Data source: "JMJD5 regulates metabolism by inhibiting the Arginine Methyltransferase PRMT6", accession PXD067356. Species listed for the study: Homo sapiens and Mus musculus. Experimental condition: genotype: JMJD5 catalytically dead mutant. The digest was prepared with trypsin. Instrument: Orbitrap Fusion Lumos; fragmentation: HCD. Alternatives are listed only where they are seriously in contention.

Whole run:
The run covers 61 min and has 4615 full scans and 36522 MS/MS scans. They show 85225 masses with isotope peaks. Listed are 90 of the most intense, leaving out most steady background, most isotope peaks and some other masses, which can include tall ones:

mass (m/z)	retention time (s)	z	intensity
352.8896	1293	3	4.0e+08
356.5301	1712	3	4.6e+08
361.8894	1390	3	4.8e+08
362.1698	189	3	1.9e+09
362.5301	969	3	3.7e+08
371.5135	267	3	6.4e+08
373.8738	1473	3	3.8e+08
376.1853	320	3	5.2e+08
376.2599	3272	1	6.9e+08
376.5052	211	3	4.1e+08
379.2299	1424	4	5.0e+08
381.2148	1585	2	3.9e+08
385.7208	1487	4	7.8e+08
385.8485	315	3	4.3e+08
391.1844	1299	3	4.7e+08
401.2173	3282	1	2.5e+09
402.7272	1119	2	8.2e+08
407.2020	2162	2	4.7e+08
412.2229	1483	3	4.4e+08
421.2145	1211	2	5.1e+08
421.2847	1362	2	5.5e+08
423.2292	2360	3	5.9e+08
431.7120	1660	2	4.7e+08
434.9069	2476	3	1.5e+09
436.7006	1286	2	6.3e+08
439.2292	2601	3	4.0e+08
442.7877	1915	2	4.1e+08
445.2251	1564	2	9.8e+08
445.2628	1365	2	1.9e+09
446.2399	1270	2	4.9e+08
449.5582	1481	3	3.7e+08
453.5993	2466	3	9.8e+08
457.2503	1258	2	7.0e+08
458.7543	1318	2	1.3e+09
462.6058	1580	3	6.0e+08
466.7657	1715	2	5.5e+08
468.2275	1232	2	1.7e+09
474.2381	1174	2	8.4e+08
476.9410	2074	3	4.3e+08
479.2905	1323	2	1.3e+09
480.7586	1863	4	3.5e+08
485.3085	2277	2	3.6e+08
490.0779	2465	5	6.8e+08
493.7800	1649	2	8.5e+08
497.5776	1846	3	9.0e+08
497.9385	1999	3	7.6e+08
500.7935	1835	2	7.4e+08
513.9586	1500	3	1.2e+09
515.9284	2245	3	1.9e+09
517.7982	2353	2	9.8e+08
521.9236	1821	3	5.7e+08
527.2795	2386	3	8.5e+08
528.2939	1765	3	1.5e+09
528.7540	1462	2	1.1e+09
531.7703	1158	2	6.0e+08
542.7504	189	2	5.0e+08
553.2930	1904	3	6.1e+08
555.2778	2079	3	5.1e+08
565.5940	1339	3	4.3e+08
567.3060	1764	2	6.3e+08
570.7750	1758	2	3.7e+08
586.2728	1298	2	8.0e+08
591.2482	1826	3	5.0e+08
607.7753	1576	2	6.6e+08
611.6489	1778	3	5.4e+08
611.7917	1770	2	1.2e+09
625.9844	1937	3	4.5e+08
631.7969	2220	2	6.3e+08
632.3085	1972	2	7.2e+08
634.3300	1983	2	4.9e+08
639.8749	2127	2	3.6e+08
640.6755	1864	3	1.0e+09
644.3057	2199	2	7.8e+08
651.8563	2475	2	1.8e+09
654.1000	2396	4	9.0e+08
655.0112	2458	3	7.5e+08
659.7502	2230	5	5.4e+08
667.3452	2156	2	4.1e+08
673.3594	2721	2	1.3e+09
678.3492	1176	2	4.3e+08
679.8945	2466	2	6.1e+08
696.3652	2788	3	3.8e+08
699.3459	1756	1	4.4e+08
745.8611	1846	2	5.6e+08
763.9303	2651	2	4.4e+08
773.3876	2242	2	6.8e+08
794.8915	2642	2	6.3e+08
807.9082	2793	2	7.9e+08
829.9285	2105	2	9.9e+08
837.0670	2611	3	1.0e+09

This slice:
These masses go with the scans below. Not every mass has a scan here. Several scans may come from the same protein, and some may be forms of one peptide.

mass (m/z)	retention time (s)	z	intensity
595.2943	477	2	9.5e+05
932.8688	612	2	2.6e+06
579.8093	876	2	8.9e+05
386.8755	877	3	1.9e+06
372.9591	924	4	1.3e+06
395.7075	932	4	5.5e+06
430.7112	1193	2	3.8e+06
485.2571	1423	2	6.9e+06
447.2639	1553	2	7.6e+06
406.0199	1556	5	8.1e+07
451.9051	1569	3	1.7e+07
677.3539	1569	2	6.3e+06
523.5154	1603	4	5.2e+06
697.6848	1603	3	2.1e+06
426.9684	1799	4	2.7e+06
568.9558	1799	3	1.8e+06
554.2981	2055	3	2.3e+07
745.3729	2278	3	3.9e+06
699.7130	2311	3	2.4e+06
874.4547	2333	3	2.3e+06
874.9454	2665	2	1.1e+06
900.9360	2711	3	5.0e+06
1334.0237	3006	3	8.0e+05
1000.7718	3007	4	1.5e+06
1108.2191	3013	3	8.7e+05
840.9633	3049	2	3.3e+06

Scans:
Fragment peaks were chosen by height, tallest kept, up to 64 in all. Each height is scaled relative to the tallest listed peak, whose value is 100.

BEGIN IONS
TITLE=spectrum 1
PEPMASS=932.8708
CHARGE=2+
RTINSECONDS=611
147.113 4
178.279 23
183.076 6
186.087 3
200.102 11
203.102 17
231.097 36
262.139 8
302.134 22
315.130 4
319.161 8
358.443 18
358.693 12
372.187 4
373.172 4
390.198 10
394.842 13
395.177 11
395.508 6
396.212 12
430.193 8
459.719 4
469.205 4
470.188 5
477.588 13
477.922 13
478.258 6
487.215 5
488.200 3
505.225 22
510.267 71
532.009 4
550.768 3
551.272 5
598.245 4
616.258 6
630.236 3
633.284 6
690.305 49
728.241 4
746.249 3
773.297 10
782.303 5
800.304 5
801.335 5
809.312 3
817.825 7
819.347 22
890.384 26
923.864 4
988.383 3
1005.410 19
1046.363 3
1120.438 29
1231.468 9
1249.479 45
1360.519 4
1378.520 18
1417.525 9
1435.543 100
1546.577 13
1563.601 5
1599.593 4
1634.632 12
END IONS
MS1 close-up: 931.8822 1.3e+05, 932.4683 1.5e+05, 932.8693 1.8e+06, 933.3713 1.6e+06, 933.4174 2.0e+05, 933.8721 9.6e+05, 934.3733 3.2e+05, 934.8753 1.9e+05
Putative peptide: TEAQGEEDDAEGQDQDK
Confidence: 99%
Source protein: Isoform 5 of AP-3 complex subunit delta-1 (AP3D1, O14617-5) (or a close relative)
Fragment annotation: y13 = 1435.543 | y6 = 690.305 | y11 = 1249.479 | b2 = 231.097 | y10 = 1120.438 | y8 = 890.384 | y7 = 819.347 | b3 = 302.134 | y4 = 505.225 | y9 = 1005.410 | y12 = 1378.520 | a2 = 203.102 | y14-NH3 = 1546.577 | y15 = 1634.632 | int(AQ) = 200.102 | y3 = 390.198 | y14-H2O^2+ = 773.297 | y13-H2O = 1417.525 | y11-H2O = 1231.468 | y2 = 262.139 | b4 = 430.193 | y15^2+ = 817.825 | b6 = 616.258 | y5 = 633.284 | y14^2+ = 782.303 | b5 = 487.215 | y14 = 1563.601 | b5-NH3 = 470.188 | y7-H2O = 801.335 | y3-H2O = 372.187 | int(QGE) = 315.130 | parent-H2O^2+ = 923.864 | b13 = 1360.519 | y1 = 147.113 | b6-H2O = 598.245 | b5-H2O = 469.205 | y3-NH3 = 373.172 | int(QG) = 186.087 | y15-NH3^2+ = 809.312 | y4-NH3 = 488.200 | y9-NH3 = 988.383

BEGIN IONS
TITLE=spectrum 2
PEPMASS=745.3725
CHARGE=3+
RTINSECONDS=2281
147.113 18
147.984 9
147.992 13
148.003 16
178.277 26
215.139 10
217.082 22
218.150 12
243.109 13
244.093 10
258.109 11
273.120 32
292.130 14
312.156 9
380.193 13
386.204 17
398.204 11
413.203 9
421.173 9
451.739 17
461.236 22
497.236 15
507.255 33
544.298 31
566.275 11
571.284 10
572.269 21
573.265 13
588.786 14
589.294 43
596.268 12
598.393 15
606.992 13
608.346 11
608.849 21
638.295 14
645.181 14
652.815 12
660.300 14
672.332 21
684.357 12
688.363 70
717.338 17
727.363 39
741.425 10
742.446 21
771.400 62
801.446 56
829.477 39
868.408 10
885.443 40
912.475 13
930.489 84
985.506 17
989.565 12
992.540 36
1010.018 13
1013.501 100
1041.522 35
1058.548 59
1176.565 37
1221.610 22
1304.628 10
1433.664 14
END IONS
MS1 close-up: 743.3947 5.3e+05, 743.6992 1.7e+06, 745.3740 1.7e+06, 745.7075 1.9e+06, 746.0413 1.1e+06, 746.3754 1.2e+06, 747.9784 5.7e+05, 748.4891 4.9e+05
Putative peptide: TDAERVVNQYQELVQNEAK
Confidence: 99%
Source protein: Transcription factor SPT20 homolog (SUPT20H, Q8NEM7)
Fragment annotation: b9 = 1013.501 | y8 = 930.489 | y6 = 688.363 | b7 = 771.400 | y9 = 1058.548 | y7 = 801.446 | y5 = 589.294 | b8 = 885.443 | b10 = 1176.565 | y9-NH3 = 1041.522 | b9^2+ = 507.255 | b2 = 217.082 | y10 = 1221.610 | y4 = 461.236 | y5-NH3 = 572.269 | b6 = 672.332 | y1 = 147.113 | b12^2+ = 717.338 | a9 = 985.506 | b7^2+ = 386.204 | b10^2+ = 588.786 | b12 = 1433.664 | int(QY) = 292.130 | b5 = 573.265 | int(NQ) = 243.109 | y8-H2O = 912.475 | b11^2+ = 652.815 | y2 = 218.150 | int(QE) = 258.109 | int(NE) = 244.093 | b8-NH3 = 868.408 | y5-H2O = 571.284 | b11 = 1304.628 | int(YQE) = 421.173

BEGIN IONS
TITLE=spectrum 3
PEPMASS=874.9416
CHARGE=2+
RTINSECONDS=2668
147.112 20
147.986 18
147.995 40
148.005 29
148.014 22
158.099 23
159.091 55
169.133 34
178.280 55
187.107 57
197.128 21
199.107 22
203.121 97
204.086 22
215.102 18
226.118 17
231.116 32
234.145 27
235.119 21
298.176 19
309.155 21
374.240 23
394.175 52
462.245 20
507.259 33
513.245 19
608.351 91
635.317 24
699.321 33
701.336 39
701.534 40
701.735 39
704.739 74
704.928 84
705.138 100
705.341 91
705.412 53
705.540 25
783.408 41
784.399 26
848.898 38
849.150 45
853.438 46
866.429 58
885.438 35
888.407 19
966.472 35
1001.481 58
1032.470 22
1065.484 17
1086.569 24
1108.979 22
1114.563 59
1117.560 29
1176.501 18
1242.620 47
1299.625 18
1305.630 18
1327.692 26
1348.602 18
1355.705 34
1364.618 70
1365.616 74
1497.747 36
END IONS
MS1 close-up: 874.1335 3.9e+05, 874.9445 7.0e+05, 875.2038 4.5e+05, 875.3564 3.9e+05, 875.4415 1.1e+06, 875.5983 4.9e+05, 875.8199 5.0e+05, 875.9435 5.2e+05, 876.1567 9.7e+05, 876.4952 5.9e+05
Putative peptide: (+43.01)-INRQLDSMIQLC(+57.02)SK
Confidence: 60%
Source protein: BRCA1-associated RING domain protein 1 (BARD1, Q99728), if the peptide is right
Fragment annotation: b9 = 1114.563 | b8 = 1001.481 | parent-NH3^2+ = 866.429 | y3 = 394.175 | b10 = 1242.620 | b6 = 783.408 | y8 = 966.472 | b11 = 1355.705 | y4 = 507.259 | y2 = 234.145 | y5 = 635.317 | a9 = 1086.569 | y1 = 147.112

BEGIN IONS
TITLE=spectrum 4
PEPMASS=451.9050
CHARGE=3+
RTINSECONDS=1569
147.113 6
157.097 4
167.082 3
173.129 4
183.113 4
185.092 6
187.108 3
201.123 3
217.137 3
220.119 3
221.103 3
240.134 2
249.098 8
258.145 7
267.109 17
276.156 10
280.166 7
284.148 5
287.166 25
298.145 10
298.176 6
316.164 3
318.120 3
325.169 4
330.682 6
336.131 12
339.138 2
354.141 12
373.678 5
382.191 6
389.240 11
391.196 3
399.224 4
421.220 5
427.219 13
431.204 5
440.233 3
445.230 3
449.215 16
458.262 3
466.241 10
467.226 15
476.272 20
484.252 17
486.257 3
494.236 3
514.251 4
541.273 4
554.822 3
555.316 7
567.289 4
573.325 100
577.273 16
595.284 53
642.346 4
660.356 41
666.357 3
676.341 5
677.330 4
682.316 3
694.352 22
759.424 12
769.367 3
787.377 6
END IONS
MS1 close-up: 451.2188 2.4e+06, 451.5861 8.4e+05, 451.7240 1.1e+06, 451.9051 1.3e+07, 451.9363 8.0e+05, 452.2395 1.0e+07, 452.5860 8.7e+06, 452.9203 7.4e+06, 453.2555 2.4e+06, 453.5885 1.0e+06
Putative peptide: EHSLQVSPSLEK
Confidence: 99%
Source protein: Kinesin-like protein KIF20A (KIF20A, O95235)
Fragment annotation: y5 = 573.325 | b5 = 595.284 | y6 = 660.356 | y5^2+ = 287.166 | b6 = 694.352 | y4 = 476.272 | b2 = 267.109 | b4-H2O = 449.215 | b5-H2O = 577.273 | b4 = 467.226 | int(PSLE) = 427.219 | y7 = 759.424 | b3 = 354.141 | b3-H2O = 336.131 | y3 = 389.240 | int(HSLQ) = 466.241 | b5^2+ = 298.145 | y2 = 276.156 | b2-H2O = 249.098 | y5-H2O = 555.316 | y2-H2O = 258.145 | int(PSL-H2O) = 280.166 | b7-H2O^2+ = 382.191 | int(SP) = 185.092 | y6^2+ = 330.682 | y1 = 147.113 | int(PSL) = 298.176 | b6-H2O = 676.341 | b8-NH3^2+ = 431.204 | b6-NH3 = 677.330 | int(SP-CO) = 157.097 | y6-H2O = 642.346 | int(SL-CO) = 173.129 | int(SL-H2O) = 183.113 | a5 = 567.289 | int(VS) = 187.108 | b7^2+ = 391.196 | int(SL) = 201.123 | a6 = 666.357 | y4-H2O = 458.262 | int(SP-H2O) = 167.082

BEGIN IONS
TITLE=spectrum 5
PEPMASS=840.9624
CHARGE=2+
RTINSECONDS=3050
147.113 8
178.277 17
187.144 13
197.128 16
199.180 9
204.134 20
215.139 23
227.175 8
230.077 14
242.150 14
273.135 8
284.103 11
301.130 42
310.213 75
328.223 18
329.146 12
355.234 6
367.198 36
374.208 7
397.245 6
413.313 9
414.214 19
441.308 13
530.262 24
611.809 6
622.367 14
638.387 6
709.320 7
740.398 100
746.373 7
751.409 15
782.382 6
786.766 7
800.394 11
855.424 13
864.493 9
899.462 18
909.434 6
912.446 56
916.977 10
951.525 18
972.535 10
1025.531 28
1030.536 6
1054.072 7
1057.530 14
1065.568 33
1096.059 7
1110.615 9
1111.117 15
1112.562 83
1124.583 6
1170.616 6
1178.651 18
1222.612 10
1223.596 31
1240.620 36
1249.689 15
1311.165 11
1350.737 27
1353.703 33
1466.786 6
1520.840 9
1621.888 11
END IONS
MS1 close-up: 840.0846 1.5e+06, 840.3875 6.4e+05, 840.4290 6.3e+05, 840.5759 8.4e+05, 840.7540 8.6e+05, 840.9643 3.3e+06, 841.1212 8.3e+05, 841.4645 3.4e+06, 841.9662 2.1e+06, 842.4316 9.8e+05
Putative peptide: LTILQSLGDPLYYGK
Confidence: 99%
Source protein: Transcription factor SPT20 homolog (SUPT20H, Q8NEM7)
Fragment annotation: y6 = 740.398 | y10 = 1112.562 | b3-H2O = 310.213 | y8 = 912.446 | y11 = 1240.620 | y3 = 367.198 | y12 = 1353.703 | y11-NH3 = 1223.596 | y9 = 1025.531 | y4 = 530.262 | b2 = 215.139 | y2 = 204.134 | b3 = 328.223 | b2-H2O = 197.128 | int(LQ) = 242.150 | b4 = 441.308 | y7 = 855.424 | a2 = 187.144 | y11-H2O = 1222.612 | a4 = 413.313 | int(IL-CO) = 199.180 | int(IL) = 227.175 | y1 = 147.113 | int(PLY) = 374.208 | int(ILQ) = 355.234 | y11-H2O^2+ = 611.809 | b6-H2O = 638.387 | y13 = 1466.786

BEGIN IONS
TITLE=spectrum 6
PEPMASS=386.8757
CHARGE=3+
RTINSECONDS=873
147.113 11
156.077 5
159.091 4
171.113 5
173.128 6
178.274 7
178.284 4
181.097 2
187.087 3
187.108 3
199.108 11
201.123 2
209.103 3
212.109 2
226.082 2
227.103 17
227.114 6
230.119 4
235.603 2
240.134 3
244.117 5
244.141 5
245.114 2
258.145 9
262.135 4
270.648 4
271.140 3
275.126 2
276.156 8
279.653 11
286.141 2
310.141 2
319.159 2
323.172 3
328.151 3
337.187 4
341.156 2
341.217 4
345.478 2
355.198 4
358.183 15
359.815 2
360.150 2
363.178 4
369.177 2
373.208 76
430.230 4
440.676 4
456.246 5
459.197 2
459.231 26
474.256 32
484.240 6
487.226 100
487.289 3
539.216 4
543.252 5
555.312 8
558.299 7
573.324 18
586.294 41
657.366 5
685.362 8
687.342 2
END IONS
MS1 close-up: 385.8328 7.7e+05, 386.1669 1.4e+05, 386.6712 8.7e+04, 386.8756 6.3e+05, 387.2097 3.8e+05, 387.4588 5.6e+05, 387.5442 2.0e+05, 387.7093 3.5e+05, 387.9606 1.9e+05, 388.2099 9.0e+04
Putative peptide: SRNEVVTPEK
Confidence: 99%
Source protein: BRCA1-associated RING domain protein 1 (BARD1, Q99728)
Fragment annotation: b4 = 487.226 | y3 = 373.208 | b5 = 586.294 | y4 = 474.256 | a4 = 459.231 | y5 = 573.324 | int(PE) = 227.103 | b3 = 358.183 | int(TP) = 199.108 | y1 = 147.113 | y2-H2O = 258.145 | y2 = 276.156 | y5-H2O = 555.312 | b6 = 685.362 | a5 = 558.299 | int(VT-CO) = 173.128 | b2-NH3 = 227.114 | int(TP-CO) = 171.113 | b4^2+ = 244.117 | y4-H2O = 456.246 | b2 = 244.141 | a6 = 657.366 | y3-H2O = 355.198 | int(TPE) = 328.151 | y3^2+ = 187.108 | int(TPE-H2O) = 310.141 | b3-NH3 = 341.156 | int(VT) = 201.123 | b4-NH3^2+ = 235.603 | int(TP-H2O) = 181.097

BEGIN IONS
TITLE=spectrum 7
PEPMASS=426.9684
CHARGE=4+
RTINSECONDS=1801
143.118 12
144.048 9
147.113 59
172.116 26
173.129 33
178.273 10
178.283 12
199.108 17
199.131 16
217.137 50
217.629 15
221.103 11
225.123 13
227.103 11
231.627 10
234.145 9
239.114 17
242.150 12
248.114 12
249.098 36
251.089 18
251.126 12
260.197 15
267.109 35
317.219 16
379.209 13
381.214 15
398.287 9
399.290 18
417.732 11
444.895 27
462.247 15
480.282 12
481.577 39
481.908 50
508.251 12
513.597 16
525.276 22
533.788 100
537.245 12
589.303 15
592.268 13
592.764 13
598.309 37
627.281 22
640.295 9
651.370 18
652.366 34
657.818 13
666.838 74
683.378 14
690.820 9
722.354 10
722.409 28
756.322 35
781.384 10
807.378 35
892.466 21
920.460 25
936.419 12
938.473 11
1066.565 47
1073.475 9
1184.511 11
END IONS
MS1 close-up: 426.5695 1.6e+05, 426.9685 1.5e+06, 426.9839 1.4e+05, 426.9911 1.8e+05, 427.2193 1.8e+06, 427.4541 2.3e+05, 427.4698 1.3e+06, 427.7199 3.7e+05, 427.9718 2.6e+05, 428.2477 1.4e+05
Putative peptide: MLQHEPDRAFYGLK
Confidence: 99%
Source protein: Protein pelota homolog (PELO, Q9BRX2)
Fragment annotation: y9^2+ = 533.788 | y11^2+ = 666.838 | y1 = 147.113 | a2 = 217.137 | y9 = 1066.565 | y10^2+ = 598.309 | y11^3+ = 444.895 | y13^3+ = 525.276 | y3 = 317.219 | y10-H2O^2+ = 589.303 | y2 = 260.197 | int(LQH) = 379.209 | int(LQHE) = 508.251 | y4 = 480.282 | y12-NH3^2+ = 722.354

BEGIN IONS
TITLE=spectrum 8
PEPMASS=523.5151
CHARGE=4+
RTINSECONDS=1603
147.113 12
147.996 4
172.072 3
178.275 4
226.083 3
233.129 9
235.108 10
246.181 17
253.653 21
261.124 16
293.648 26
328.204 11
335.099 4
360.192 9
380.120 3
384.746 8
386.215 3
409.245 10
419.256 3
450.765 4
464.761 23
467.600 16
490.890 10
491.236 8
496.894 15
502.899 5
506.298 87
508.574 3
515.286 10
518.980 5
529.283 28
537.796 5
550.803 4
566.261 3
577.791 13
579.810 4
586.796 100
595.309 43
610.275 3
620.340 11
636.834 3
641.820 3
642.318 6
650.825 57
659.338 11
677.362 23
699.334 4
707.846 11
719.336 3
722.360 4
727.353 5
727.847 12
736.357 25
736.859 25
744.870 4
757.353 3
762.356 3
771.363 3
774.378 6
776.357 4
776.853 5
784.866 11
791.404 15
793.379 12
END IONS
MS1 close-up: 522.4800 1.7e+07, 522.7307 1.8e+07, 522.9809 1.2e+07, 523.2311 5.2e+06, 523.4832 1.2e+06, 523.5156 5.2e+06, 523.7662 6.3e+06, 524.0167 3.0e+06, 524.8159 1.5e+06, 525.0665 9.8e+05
Putative peptide: RQTLRLC(+57.02)EDQNGNPYVK
Confidence: 99%
Source protein: Kinesin-like protein KIF20A (KIF20A, O95235)
Fragment annotation: b9^2+ = 586.796 | y4 = 506.298 | b10^2+ = 650.825 | b8^2+ = 529.283 | b12^2+ isotope = 736.859 | b12^2+ = 736.357 | y6 = 677.362 | b7^2+ = 464.761 | y4^2+ = 253.653 | y2 = 246.181 | int(PY) = 261.124 | y7 = 791.404 | b9-H2O^2+ = 577.791 | b12-NH3^2+ = 727.847 | b13^2+ = 793.379 | y1 = 147.113 | b13-NH3^2+ = 784.866 | b5^2+ = 328.204 | y5 = 620.340 | b11^2+ = 707.846 | y3 = 409.245 | int(PYV) = 360.192 | int(PY-CO) = 233.129 | b12^3+ = 491.236 | b6^2+ = 384.746 | b10-NH3^2+ = 642.318 | y7-NH3 = 774.378 | b12-H2O^2+ = 727.353 | b11-NH3^2+ = 699.334 | b3 = 386.215 | b10-H2O^2+ = 641.820 | int(NG) = 172.072

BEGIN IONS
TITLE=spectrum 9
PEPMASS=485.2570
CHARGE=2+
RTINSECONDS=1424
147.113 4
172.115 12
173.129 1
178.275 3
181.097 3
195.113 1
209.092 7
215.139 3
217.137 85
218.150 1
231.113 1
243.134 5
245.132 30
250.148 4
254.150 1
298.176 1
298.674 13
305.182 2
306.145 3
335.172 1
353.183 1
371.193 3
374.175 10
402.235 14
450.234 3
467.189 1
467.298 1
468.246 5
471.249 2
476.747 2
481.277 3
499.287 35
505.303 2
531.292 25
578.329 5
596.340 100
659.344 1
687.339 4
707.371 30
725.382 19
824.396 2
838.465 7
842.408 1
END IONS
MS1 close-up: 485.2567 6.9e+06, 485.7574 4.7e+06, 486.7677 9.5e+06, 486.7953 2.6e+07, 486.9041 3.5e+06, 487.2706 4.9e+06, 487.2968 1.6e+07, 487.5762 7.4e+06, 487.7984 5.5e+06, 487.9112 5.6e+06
Putative peptide: MLEPPPSAK
Confidence: 99%
Source protein: Kinesin-like protein KIF20A (KIF20A, O95235)
Fragment annotation: y6 = 596.340 | a2 = 217.137 | y5 = 499.287 | b2 = 245.132 | y7-H2O = 707.371 | y7 = 725.382 | y4 = 402.235 | y6^2+ = 298.674 | b3 = 374.175 | y8 = 838.465 | int(LE) = 243.134 | y6-H2O = 578.329 | y1 = 147.113 | y5^2+ = 250.148 | y5-H2O = 481.277 | int(LE-CO) = 215.139 | int(PPPSA) = 450.234 | y3 = 305.182 | parent-NH3^2+ = 476.747 | y2 = 218.150 | int(PPSA) = 353.183 | int(PP) = 195.113

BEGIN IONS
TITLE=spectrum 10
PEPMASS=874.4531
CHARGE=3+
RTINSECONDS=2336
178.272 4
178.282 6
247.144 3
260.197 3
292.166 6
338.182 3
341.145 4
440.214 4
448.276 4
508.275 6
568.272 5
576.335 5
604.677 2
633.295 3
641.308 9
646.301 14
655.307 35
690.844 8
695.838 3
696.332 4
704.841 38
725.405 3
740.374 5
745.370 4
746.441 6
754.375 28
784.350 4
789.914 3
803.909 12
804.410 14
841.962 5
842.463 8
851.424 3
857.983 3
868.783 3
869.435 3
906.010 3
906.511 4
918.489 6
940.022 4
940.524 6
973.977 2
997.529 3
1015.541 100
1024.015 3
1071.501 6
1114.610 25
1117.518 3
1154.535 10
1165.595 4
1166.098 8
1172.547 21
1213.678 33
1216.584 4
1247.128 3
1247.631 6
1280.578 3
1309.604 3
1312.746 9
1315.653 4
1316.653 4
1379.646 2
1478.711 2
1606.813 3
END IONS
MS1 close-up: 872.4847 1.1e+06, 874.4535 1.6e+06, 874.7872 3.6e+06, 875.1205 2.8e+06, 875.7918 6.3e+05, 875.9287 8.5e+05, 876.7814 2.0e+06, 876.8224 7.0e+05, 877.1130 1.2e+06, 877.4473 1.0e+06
Putative peptide: KYTEFDSTVTHVVVPGDAVQSTLK
Confidence: 99%
Source protein: BRCA1-associated RING domain protein 1 (BARD1, Q99728)
Fragment annotation: y10 = 1015.541 | b12^2+ = 704.841 | b11^2+ = 655.307 | y12 = 1213.678 | b13^2+ = 754.375 | y11 = 1114.610 | b10 = 1172.547 | b14^2+ isotope = 804.410 | b11-H2O^2+ = 646.301 | b14^2+ = 803.909 | b10-H2O = 1154.535 | y13 = 1312.746 | y22^2+ isotope = 1166.098 | y10^2+ = 508.275 | b9 = 1071.501 | y7 = 746.441 | y23^2+ isotope = 1247.631 | b2 = 292.166 | y9 = 918.489 | y5 = 576.335 | int(PGDAVQ) = 568.272 | int(PGDAV) = 440.214 | y4 = 448.276 | y22^2+ = 1165.595 | b12-NH3^2+ = 696.332 | int(PGDA) = 341.145 | b6 = 784.350 | b13-H2O^2+ = 745.370 | b14 = 1606.813 | y10-H2O = 997.529 | b12-H2O^2+ = 695.838 | y14^2+ = 725.405 | y2 = 260.197 | b11 = 1309.604 | y23^2+ = 1247.128 | int(VTH) = 338.182 | parent-NH3^3+ = 868.783 | b18^2+ = 973.977

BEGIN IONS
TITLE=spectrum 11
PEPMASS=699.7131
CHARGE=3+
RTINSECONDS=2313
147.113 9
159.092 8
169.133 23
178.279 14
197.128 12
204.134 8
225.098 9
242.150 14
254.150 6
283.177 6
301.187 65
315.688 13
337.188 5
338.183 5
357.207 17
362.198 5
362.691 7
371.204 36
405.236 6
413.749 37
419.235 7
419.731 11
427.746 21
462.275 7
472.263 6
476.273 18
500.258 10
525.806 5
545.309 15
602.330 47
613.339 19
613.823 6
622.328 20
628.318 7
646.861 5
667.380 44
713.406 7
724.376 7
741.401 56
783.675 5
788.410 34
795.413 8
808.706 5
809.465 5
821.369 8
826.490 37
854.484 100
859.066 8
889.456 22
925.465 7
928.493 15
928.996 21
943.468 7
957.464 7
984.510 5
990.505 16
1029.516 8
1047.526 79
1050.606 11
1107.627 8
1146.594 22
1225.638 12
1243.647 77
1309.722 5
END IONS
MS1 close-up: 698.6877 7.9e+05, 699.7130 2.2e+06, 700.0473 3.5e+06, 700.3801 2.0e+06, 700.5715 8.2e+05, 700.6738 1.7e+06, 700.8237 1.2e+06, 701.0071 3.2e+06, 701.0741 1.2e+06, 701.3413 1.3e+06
Putative peptide: IQSRQQLPVGTTWGPFPGK
Confidence: 99%
Source protein: Zinc finger protein ZFPM2 (ZFPM2, Q8WW38)
Fragment annotation: b7 = 854.484 | y10 = 1047.526 | y12 = 1243.647 | y3 = 301.187 | b6 = 741.401 | y6 = 602.330 | a7 = 826.490 | b6^2+ = 371.204 | y7 = 788.410 | int(PV-CO) = 169.133 | y8 = 889.456 | y11 = 1146.594 | b7^2+ = 427.746 | y17^2+ isotope = 928.996 | y12^2+ = 622.328 | b5 = 613.339 | b8^2+ = 476.273 | y9 = 990.505 | y5 = 545.309 | y17^2+ = 928.493 | b2 = 242.150 | int(PV) = 197.128 | y12-H2O = 1225.638 | b9 = 1050.606 | int(QSRQ) = 500.258 | y1 = 147.113 | y2 = 204.134 | y10-H2O = 1029.516 | b10 = 1107.627 | immonium W = 159.092 | b6-NH3^2+ = 362.691 | a6 = 713.406 | b7-NH3^2+ = 419.235 | b6-NH3 = 724.376 | int(PVG) = 254.150 | y3-H2O = 283.177 | b12 = 1309.722 | b6-H2O^2+ = 362.198 | b9^2+ = 525.806

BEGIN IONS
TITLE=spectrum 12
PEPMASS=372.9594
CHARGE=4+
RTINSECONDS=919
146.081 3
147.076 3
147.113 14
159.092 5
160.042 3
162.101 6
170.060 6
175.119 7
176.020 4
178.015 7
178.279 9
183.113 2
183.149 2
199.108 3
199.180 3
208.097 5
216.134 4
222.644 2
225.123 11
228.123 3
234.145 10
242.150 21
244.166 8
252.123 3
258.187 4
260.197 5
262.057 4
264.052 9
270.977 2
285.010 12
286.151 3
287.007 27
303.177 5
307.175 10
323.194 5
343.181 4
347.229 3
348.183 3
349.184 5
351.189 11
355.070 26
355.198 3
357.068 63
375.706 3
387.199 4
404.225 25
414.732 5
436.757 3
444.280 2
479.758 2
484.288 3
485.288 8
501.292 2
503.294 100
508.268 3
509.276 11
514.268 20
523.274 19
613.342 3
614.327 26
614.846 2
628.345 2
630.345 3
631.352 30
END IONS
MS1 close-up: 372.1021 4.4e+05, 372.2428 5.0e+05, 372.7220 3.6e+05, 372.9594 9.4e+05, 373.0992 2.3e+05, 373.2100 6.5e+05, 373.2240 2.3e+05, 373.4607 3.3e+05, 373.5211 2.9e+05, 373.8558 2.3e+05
Putative peptide: RGHHNRLSSPISK
Confidence: 99%
Source protein: BRCA1-associated RING domain protein 1 (BARD1, Q99728)
Fragment annotation: b9-H2O^2+ = 514.268 | b9^2+ = 523.274 | y1 = 147.113 | b3 = 351.189 | y2 = 234.145 | b9^3+ = 349.184 | a3 = 323.194 | y2-H2O = 216.134 | y3 = 347.229 | y9^2+ = 501.292 | b8^2+ = 479.758 | y4 = 444.280 | b11^2+ = 628.345 | y4^2+ = 222.644

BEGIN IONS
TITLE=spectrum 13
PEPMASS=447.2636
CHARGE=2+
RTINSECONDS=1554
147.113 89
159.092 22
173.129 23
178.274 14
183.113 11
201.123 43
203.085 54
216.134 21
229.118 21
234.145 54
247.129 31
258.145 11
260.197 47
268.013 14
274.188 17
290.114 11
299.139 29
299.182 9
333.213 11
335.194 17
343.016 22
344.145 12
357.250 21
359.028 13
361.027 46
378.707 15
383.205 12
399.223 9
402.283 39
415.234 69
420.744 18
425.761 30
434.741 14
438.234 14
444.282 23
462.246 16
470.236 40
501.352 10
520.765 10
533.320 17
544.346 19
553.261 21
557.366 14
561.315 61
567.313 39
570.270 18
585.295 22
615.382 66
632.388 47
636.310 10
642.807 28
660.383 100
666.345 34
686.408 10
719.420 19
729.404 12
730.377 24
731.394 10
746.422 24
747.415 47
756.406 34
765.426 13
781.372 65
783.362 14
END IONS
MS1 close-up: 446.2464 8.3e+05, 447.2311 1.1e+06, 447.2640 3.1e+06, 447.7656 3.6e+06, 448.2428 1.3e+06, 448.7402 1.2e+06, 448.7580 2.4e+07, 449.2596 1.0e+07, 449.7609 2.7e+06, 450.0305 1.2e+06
Putative peptide: (+43.01)-VRYVVSK
Confidence: 75%
Source protein: BRCA1-associated RING domain protein 1 (BARD1, Q99728), if the peptide is right
Fragment annotation: b5 = 660.383 | y1 = 147.113 | b4 = 561.315 | y2 = 234.145 | b6 = 747.415 | a5 = 632.388 | y2-H2O = 216.134 | a6 = 719.420 | a4 = 533.320 | b3 = 462.246 | b6-H2O = 729.404 | y3 = 333.213 | b2 = 299.182

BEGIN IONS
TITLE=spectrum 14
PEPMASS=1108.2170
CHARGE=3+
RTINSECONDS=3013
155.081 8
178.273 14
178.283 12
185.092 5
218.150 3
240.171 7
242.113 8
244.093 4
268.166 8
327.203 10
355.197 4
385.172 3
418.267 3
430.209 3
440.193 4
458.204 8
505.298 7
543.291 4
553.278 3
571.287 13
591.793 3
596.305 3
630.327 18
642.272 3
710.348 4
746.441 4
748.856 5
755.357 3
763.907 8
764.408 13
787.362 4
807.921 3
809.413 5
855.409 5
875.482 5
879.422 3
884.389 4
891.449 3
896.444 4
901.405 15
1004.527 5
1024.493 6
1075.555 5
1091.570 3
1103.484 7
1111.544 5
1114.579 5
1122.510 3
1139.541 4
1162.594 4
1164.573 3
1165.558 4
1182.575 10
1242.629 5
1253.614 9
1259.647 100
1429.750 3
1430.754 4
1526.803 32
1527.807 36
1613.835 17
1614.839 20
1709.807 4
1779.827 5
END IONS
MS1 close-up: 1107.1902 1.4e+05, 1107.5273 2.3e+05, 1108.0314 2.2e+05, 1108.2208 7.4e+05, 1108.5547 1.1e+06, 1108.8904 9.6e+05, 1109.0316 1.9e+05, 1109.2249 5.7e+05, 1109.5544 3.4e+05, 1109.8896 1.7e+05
Putative peptide: SPSWISENPLAANENVSPGIPSAEEQLSSIAK
Confidence: 99%
Source protein: Zinc finger protein ZFPM2 (ZFPM2, Q8WW38)
Fragment annotation: y12 = 1259.647 | y15 isotope = 1527.807 | y15 = 1526.803 | y16 isotope = 1614.839 | y12^2+ = 630.327 | y16 = 1613.835 | b8 = 901.405 | y15^2+ isotope = 764.408 | b5 = 571.287 | b11 = 1182.575 | b12 = 1253.614 | int(PGI) = 268.166 | y15^2+ = 763.907 | b4 = 458.204 | int(PG) = 155.081 | int(SPG) = 242.113 | y5 = 505.298 | b10 = 1111.544 | b2 = 185.092 | y9 = 1004.527 | y10 = 1075.555 | b17-NH3 = 1779.827 | y8 = 875.482 | y12-NH3 = 1242.629 | int(EN) = 244.093 | y14 isotope = 1430.754 | y11 = 1162.594 | b7 = 787.362 | b4-H2O = 440.193 | y7 = 746.441 | b16 = 1709.807 | a5 = 543.291 | b11-NH3 = 1165.558 | int(SPGI) = 355.197 | b11-H2O = 1164.573 | y2 = 218.150 | int(PLAANE) = 596.305 | int(PSAEEQ) = 642.272 | y14 = 1429.750 | b5-H2O = 553.278 | y4 = 418.267 | int(PSAE) = 385.172 | a4 = 430.209

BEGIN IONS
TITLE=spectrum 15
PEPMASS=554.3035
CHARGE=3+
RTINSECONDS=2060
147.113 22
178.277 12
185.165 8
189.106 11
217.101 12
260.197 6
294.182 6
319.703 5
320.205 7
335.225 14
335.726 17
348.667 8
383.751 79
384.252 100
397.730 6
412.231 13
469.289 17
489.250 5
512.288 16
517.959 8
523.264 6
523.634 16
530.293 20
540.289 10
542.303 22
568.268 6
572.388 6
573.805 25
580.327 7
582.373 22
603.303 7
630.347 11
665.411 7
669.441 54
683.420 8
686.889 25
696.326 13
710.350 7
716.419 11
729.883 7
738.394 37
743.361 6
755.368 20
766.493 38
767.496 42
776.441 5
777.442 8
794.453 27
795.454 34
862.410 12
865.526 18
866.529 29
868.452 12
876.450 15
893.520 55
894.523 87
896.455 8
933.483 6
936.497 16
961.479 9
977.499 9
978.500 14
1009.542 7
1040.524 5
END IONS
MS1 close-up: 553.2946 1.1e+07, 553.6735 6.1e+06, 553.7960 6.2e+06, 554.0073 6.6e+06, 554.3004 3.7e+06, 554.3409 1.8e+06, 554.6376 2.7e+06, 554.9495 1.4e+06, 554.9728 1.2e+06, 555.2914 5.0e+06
Putative peptide: LRQALTTC(+57.02)DDILIK picked at isotope +1
Confidence: 80%
Source protein: Kinesin-like protein KIF20A (KIF20A, O95235), if the peptide is right
Fragment annotation: y1 = 147.113 | b5 = 582.373 | b4 = 469.289 | y7 = 876.450 | y8 isotope = 978.500 | y6 = 716.419 | y8 = 977.499 | b6 = 683.420 | b6-H2O = 665.411 | y2 = 260.197 | y8^2+ = 489.250

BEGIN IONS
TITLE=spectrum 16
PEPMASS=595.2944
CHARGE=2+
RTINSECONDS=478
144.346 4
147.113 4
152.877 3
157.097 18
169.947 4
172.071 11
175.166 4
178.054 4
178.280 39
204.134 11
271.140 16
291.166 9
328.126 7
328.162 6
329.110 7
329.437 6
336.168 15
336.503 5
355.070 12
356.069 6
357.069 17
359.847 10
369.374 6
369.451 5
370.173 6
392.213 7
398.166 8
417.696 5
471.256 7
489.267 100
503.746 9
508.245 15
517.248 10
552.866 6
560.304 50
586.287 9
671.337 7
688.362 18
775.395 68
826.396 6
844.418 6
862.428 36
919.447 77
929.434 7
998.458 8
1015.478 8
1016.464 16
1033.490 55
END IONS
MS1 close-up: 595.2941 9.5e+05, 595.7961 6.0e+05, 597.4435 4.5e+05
Putative peptide: GVNGSSQAPTSGK
Confidence: 99%
Source protein: Zinc finger protein ZFPM2 (ZFPM2, Q8WW38)
Fragment annotation: y5 = 489.267 | y10 = 919.447 | y8 = 775.395 | y11 = 1033.490 | y6 = 560.304 | y9 = 862.428 | y7 = 688.362 | b2 = 157.097 | b3 = 271.140 | y11-NH3 = 1016.464 | y11-H2O^2+ = 508.245 | y7-NH3^2+ = 336.168 | int(NG) = 172.071 | y2 = 204.134 | y11^2+ = 517.248 | parent-H2O^2+ = 586.287 | y3 = 291.166 | b5-NH3 = 398.166 | y11-H2O = 1015.478 | y7-NH3 = 671.337 | y4 = 392.213 | y5-H2O = 471.256 | b4 = 328.162 | y9-H2O = 844.418 | y1 = 147.113

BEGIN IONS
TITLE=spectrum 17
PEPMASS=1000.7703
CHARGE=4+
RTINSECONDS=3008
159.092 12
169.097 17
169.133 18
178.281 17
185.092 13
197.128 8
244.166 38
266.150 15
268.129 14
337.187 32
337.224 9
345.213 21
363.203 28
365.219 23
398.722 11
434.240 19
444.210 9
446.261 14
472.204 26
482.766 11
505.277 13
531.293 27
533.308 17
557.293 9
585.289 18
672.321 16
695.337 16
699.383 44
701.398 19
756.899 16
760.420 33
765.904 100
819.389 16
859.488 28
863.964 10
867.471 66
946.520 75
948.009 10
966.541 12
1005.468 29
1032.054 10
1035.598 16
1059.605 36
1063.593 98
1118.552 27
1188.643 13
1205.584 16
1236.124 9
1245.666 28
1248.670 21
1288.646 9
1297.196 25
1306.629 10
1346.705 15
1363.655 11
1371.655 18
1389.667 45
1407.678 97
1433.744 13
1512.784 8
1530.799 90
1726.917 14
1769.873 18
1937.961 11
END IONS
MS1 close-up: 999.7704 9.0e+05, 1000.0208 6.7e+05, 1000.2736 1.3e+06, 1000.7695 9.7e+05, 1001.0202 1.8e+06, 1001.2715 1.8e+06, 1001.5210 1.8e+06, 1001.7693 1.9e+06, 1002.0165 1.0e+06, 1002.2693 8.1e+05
Putative peptide: KAEDLDFWLSTTPPPAPAPAPAPVPSTGELSVNTVTTPK
Confidence: 99%
Source protein: Isoform 5 of AP-3 complex subunit delta-1 (AP3D1, O14617-5)
Fragment annotation: y15^2+ = 765.904 | b12 = 1407.678 | y15 = 1530.799 | y9 = 946.520 | b12-H2O = 1389.667 | y2 = 244.166 | y10 = 1059.605 | y7 = 760.420 | int(PAPA) = 337.187 | b8 = 1005.468 | int(PPPA) = 363.203 | y8 = 859.488 | y12 = 1245.666 | int(PPPAPA) = 531.293 | b9 = 1118.552 | int(PSTGE) = 472.204 | y27^2+ = 1297.196 | int(PAPV) = 365.219 | y26^2+ = 1248.670 | y3 = 345.213 | int(PPAPA) = 434.240 | int(PV-CO) = 169.133 | int(PSTGEL) = 585.289 | b16 = 1769.873 | int(PA) = 169.097 | int(PAPAPV) = 533.308 | b12-H2O^2+ = 695.337 | b7 = 819.389 | y15-H2O^2+ = 756.899 | b6 = 672.321 | b10 = 1205.584 | y13 = 1346.705 | int(PPA) = 266.150 | y17 = 1726.917 | y4 = 446.261 | int(PAPAPA) = 505.277 | y14 = 1433.744 | int(PS) = 185.092 | y11 = 1188.643 | immonium W = 159.092 | b18 = 1937.961 | y19^2+ = 948.009 | b11 = 1306.629 | y21^2+ = 1032.054 | y17^2+ = 863.964 | b5 = 557.293 | b4 = 444.210 | y15-H2O = 1512.784 | int(PV) = 197.128

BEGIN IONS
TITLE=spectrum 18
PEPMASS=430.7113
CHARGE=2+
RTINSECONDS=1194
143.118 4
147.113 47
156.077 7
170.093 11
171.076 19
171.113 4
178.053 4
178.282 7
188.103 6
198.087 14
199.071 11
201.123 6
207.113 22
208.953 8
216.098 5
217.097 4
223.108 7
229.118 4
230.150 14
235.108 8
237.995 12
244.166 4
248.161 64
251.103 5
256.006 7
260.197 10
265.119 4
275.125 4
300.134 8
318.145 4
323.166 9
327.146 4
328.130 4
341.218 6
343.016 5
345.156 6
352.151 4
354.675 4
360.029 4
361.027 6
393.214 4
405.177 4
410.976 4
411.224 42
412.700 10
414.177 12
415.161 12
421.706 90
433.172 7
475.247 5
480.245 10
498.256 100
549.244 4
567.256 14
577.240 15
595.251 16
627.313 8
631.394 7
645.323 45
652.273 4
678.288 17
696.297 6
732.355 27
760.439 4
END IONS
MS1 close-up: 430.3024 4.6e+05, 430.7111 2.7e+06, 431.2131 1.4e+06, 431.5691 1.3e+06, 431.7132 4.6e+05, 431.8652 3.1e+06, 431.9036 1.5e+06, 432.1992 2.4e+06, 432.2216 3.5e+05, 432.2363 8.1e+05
Putative peptide: QSFSYTK
Confidence: 99%
Source protein: Zinc finger protein ZFPM2 (ZFPM2, Q8WW38)
Fragment annotation: y4 = 498.256 | parent-H2O^2+ = 421.706 | y2 = 248.161 | y1 = 147.113 | y5 = 645.323 | y3 = 411.224 | y6 = 732.355 | int(SF-CO) = 207.113 | b5-H2O = 595.251 | y2-H2O = 230.150 | b2-H2O = 198.087 | b2-NH3 = 199.071 | y4-H2O = 480.245 | y5^2+ = 323.166 | int(SF) = 235.108 | y5-H2O = 627.313 | b4-NH3 = 433.172 | int(SY-CO) = 223.108 | b6-H2O = 696.297 | b3-H2O = 345.156 | a2 = 188.103 | b2 = 216.098 | int(SY) = 251.103 | int(SF-H2O) = 217.097 | int(SYT) = 352.151 | int(YT) = 265.119 | y3-H2O = 393.214

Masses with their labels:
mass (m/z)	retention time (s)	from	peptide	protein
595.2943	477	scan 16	GVNGSSQAPTSGK	ZFPM2
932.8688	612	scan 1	TEAQGEEDDAEGQDQDK	AP3D1 (or a close relative)
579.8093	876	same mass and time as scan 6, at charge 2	SRNEVVTPEK	BARD1
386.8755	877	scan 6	SRNEVVTPEK	BARD1
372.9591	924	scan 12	RGHHNRLSSPISK	BARD1
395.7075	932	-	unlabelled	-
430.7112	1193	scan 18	QSFSYTK	ZFPM2
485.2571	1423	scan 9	MLEPPPSAK	KIF20A
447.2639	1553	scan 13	(+43.01)-VRYVVSK (uncertain)	BARD1, if the peptide is right
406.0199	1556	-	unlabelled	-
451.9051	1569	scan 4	EHSLQVSPSLEK	KIF20A
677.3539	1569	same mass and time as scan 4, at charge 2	EHSLQVSPSLEK	KIF20A
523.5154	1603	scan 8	RQTLRLC(+57.02)EDQNGNPYVK	KIF20A
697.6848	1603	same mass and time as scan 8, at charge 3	RQTLRLC(+57.02)EDQNGNPYVK	KIF20A
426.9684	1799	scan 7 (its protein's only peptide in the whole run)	MLQHEPDRAFYGLK	PELO (rests on one peptide)
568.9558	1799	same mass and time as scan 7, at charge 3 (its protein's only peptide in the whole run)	MLQHEPDRAFYGLK	PELO (rests on one peptide)
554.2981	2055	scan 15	LRQALTTC(+57.02)DDILIK picked at isotope +1 (uncertain)	KIF20A, if the peptide is right
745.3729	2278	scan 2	TDAERVVNQYQELVQNEAK	SUPT20H
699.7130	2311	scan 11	IQSRQQLPVGTTWGPFPGK	ZFPM2
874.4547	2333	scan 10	KYTEFDSTVTHVVVPGDAVQSTLK	BARD1
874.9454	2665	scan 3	(+43.01)-INRQLDSMIQLC(+57.02)SK (uncertain)	BARD1, if the peptide is right
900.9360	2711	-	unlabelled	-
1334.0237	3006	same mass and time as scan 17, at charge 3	KAEDLDFWLSTTPPPAPAPAPAPVPSTGELSVNTVTTPK	AP3D1
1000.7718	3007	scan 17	KAEDLDFWLSTTPPPAPAPAPAPVPSTGELSVNTVTTPK	AP3D1
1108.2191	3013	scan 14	SPSWISENPLAANENVSPGIPSAEEQLSSIAK	ZFPM2
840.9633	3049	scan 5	LTILQSLGDPLYYGK	SUPT20H

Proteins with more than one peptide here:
- Scans 1 and 17: 2 peptides of Isoform 5 of AP-3 complex subunit delta-1 (AP3D1, O14617-5). These scans cover residues 867-905 and 913-929 of its 1215 residues. 1 of the peptides could also come from a close relative.
- Scans 2 and 5: 2 peptides of Transcription factor SPT20 homolog (SUPT20H, Q8NEM7). These scans cover residues 352-366 and 400-418 of its 779 residues.
- Scans 4, 8 and 9: 3 peptides of Kinesin-like protein KIF20A (KIF20A, O95235). These scans cover residues 326-342, 526-537 and 716-724 of its 890 residues. Scan 15 may belong here too.
- Scans 6, 10 and 12: 3 peptides of BRCA1-associated RING domain protein 1 (BARD1, Q99728). These scans cover residues 293-302, 322-334 and 596-619 of its 777 residues. Scans 3 and 13 may belong here too.
- Scans 11, 14, 16 and 18: 4 peptides of Zinc finger protein ZFPM2 (ZFPM2, Q8WW38). These scans cover residues 114-132, 463-469 and 1075-1119 of its 1151 residues.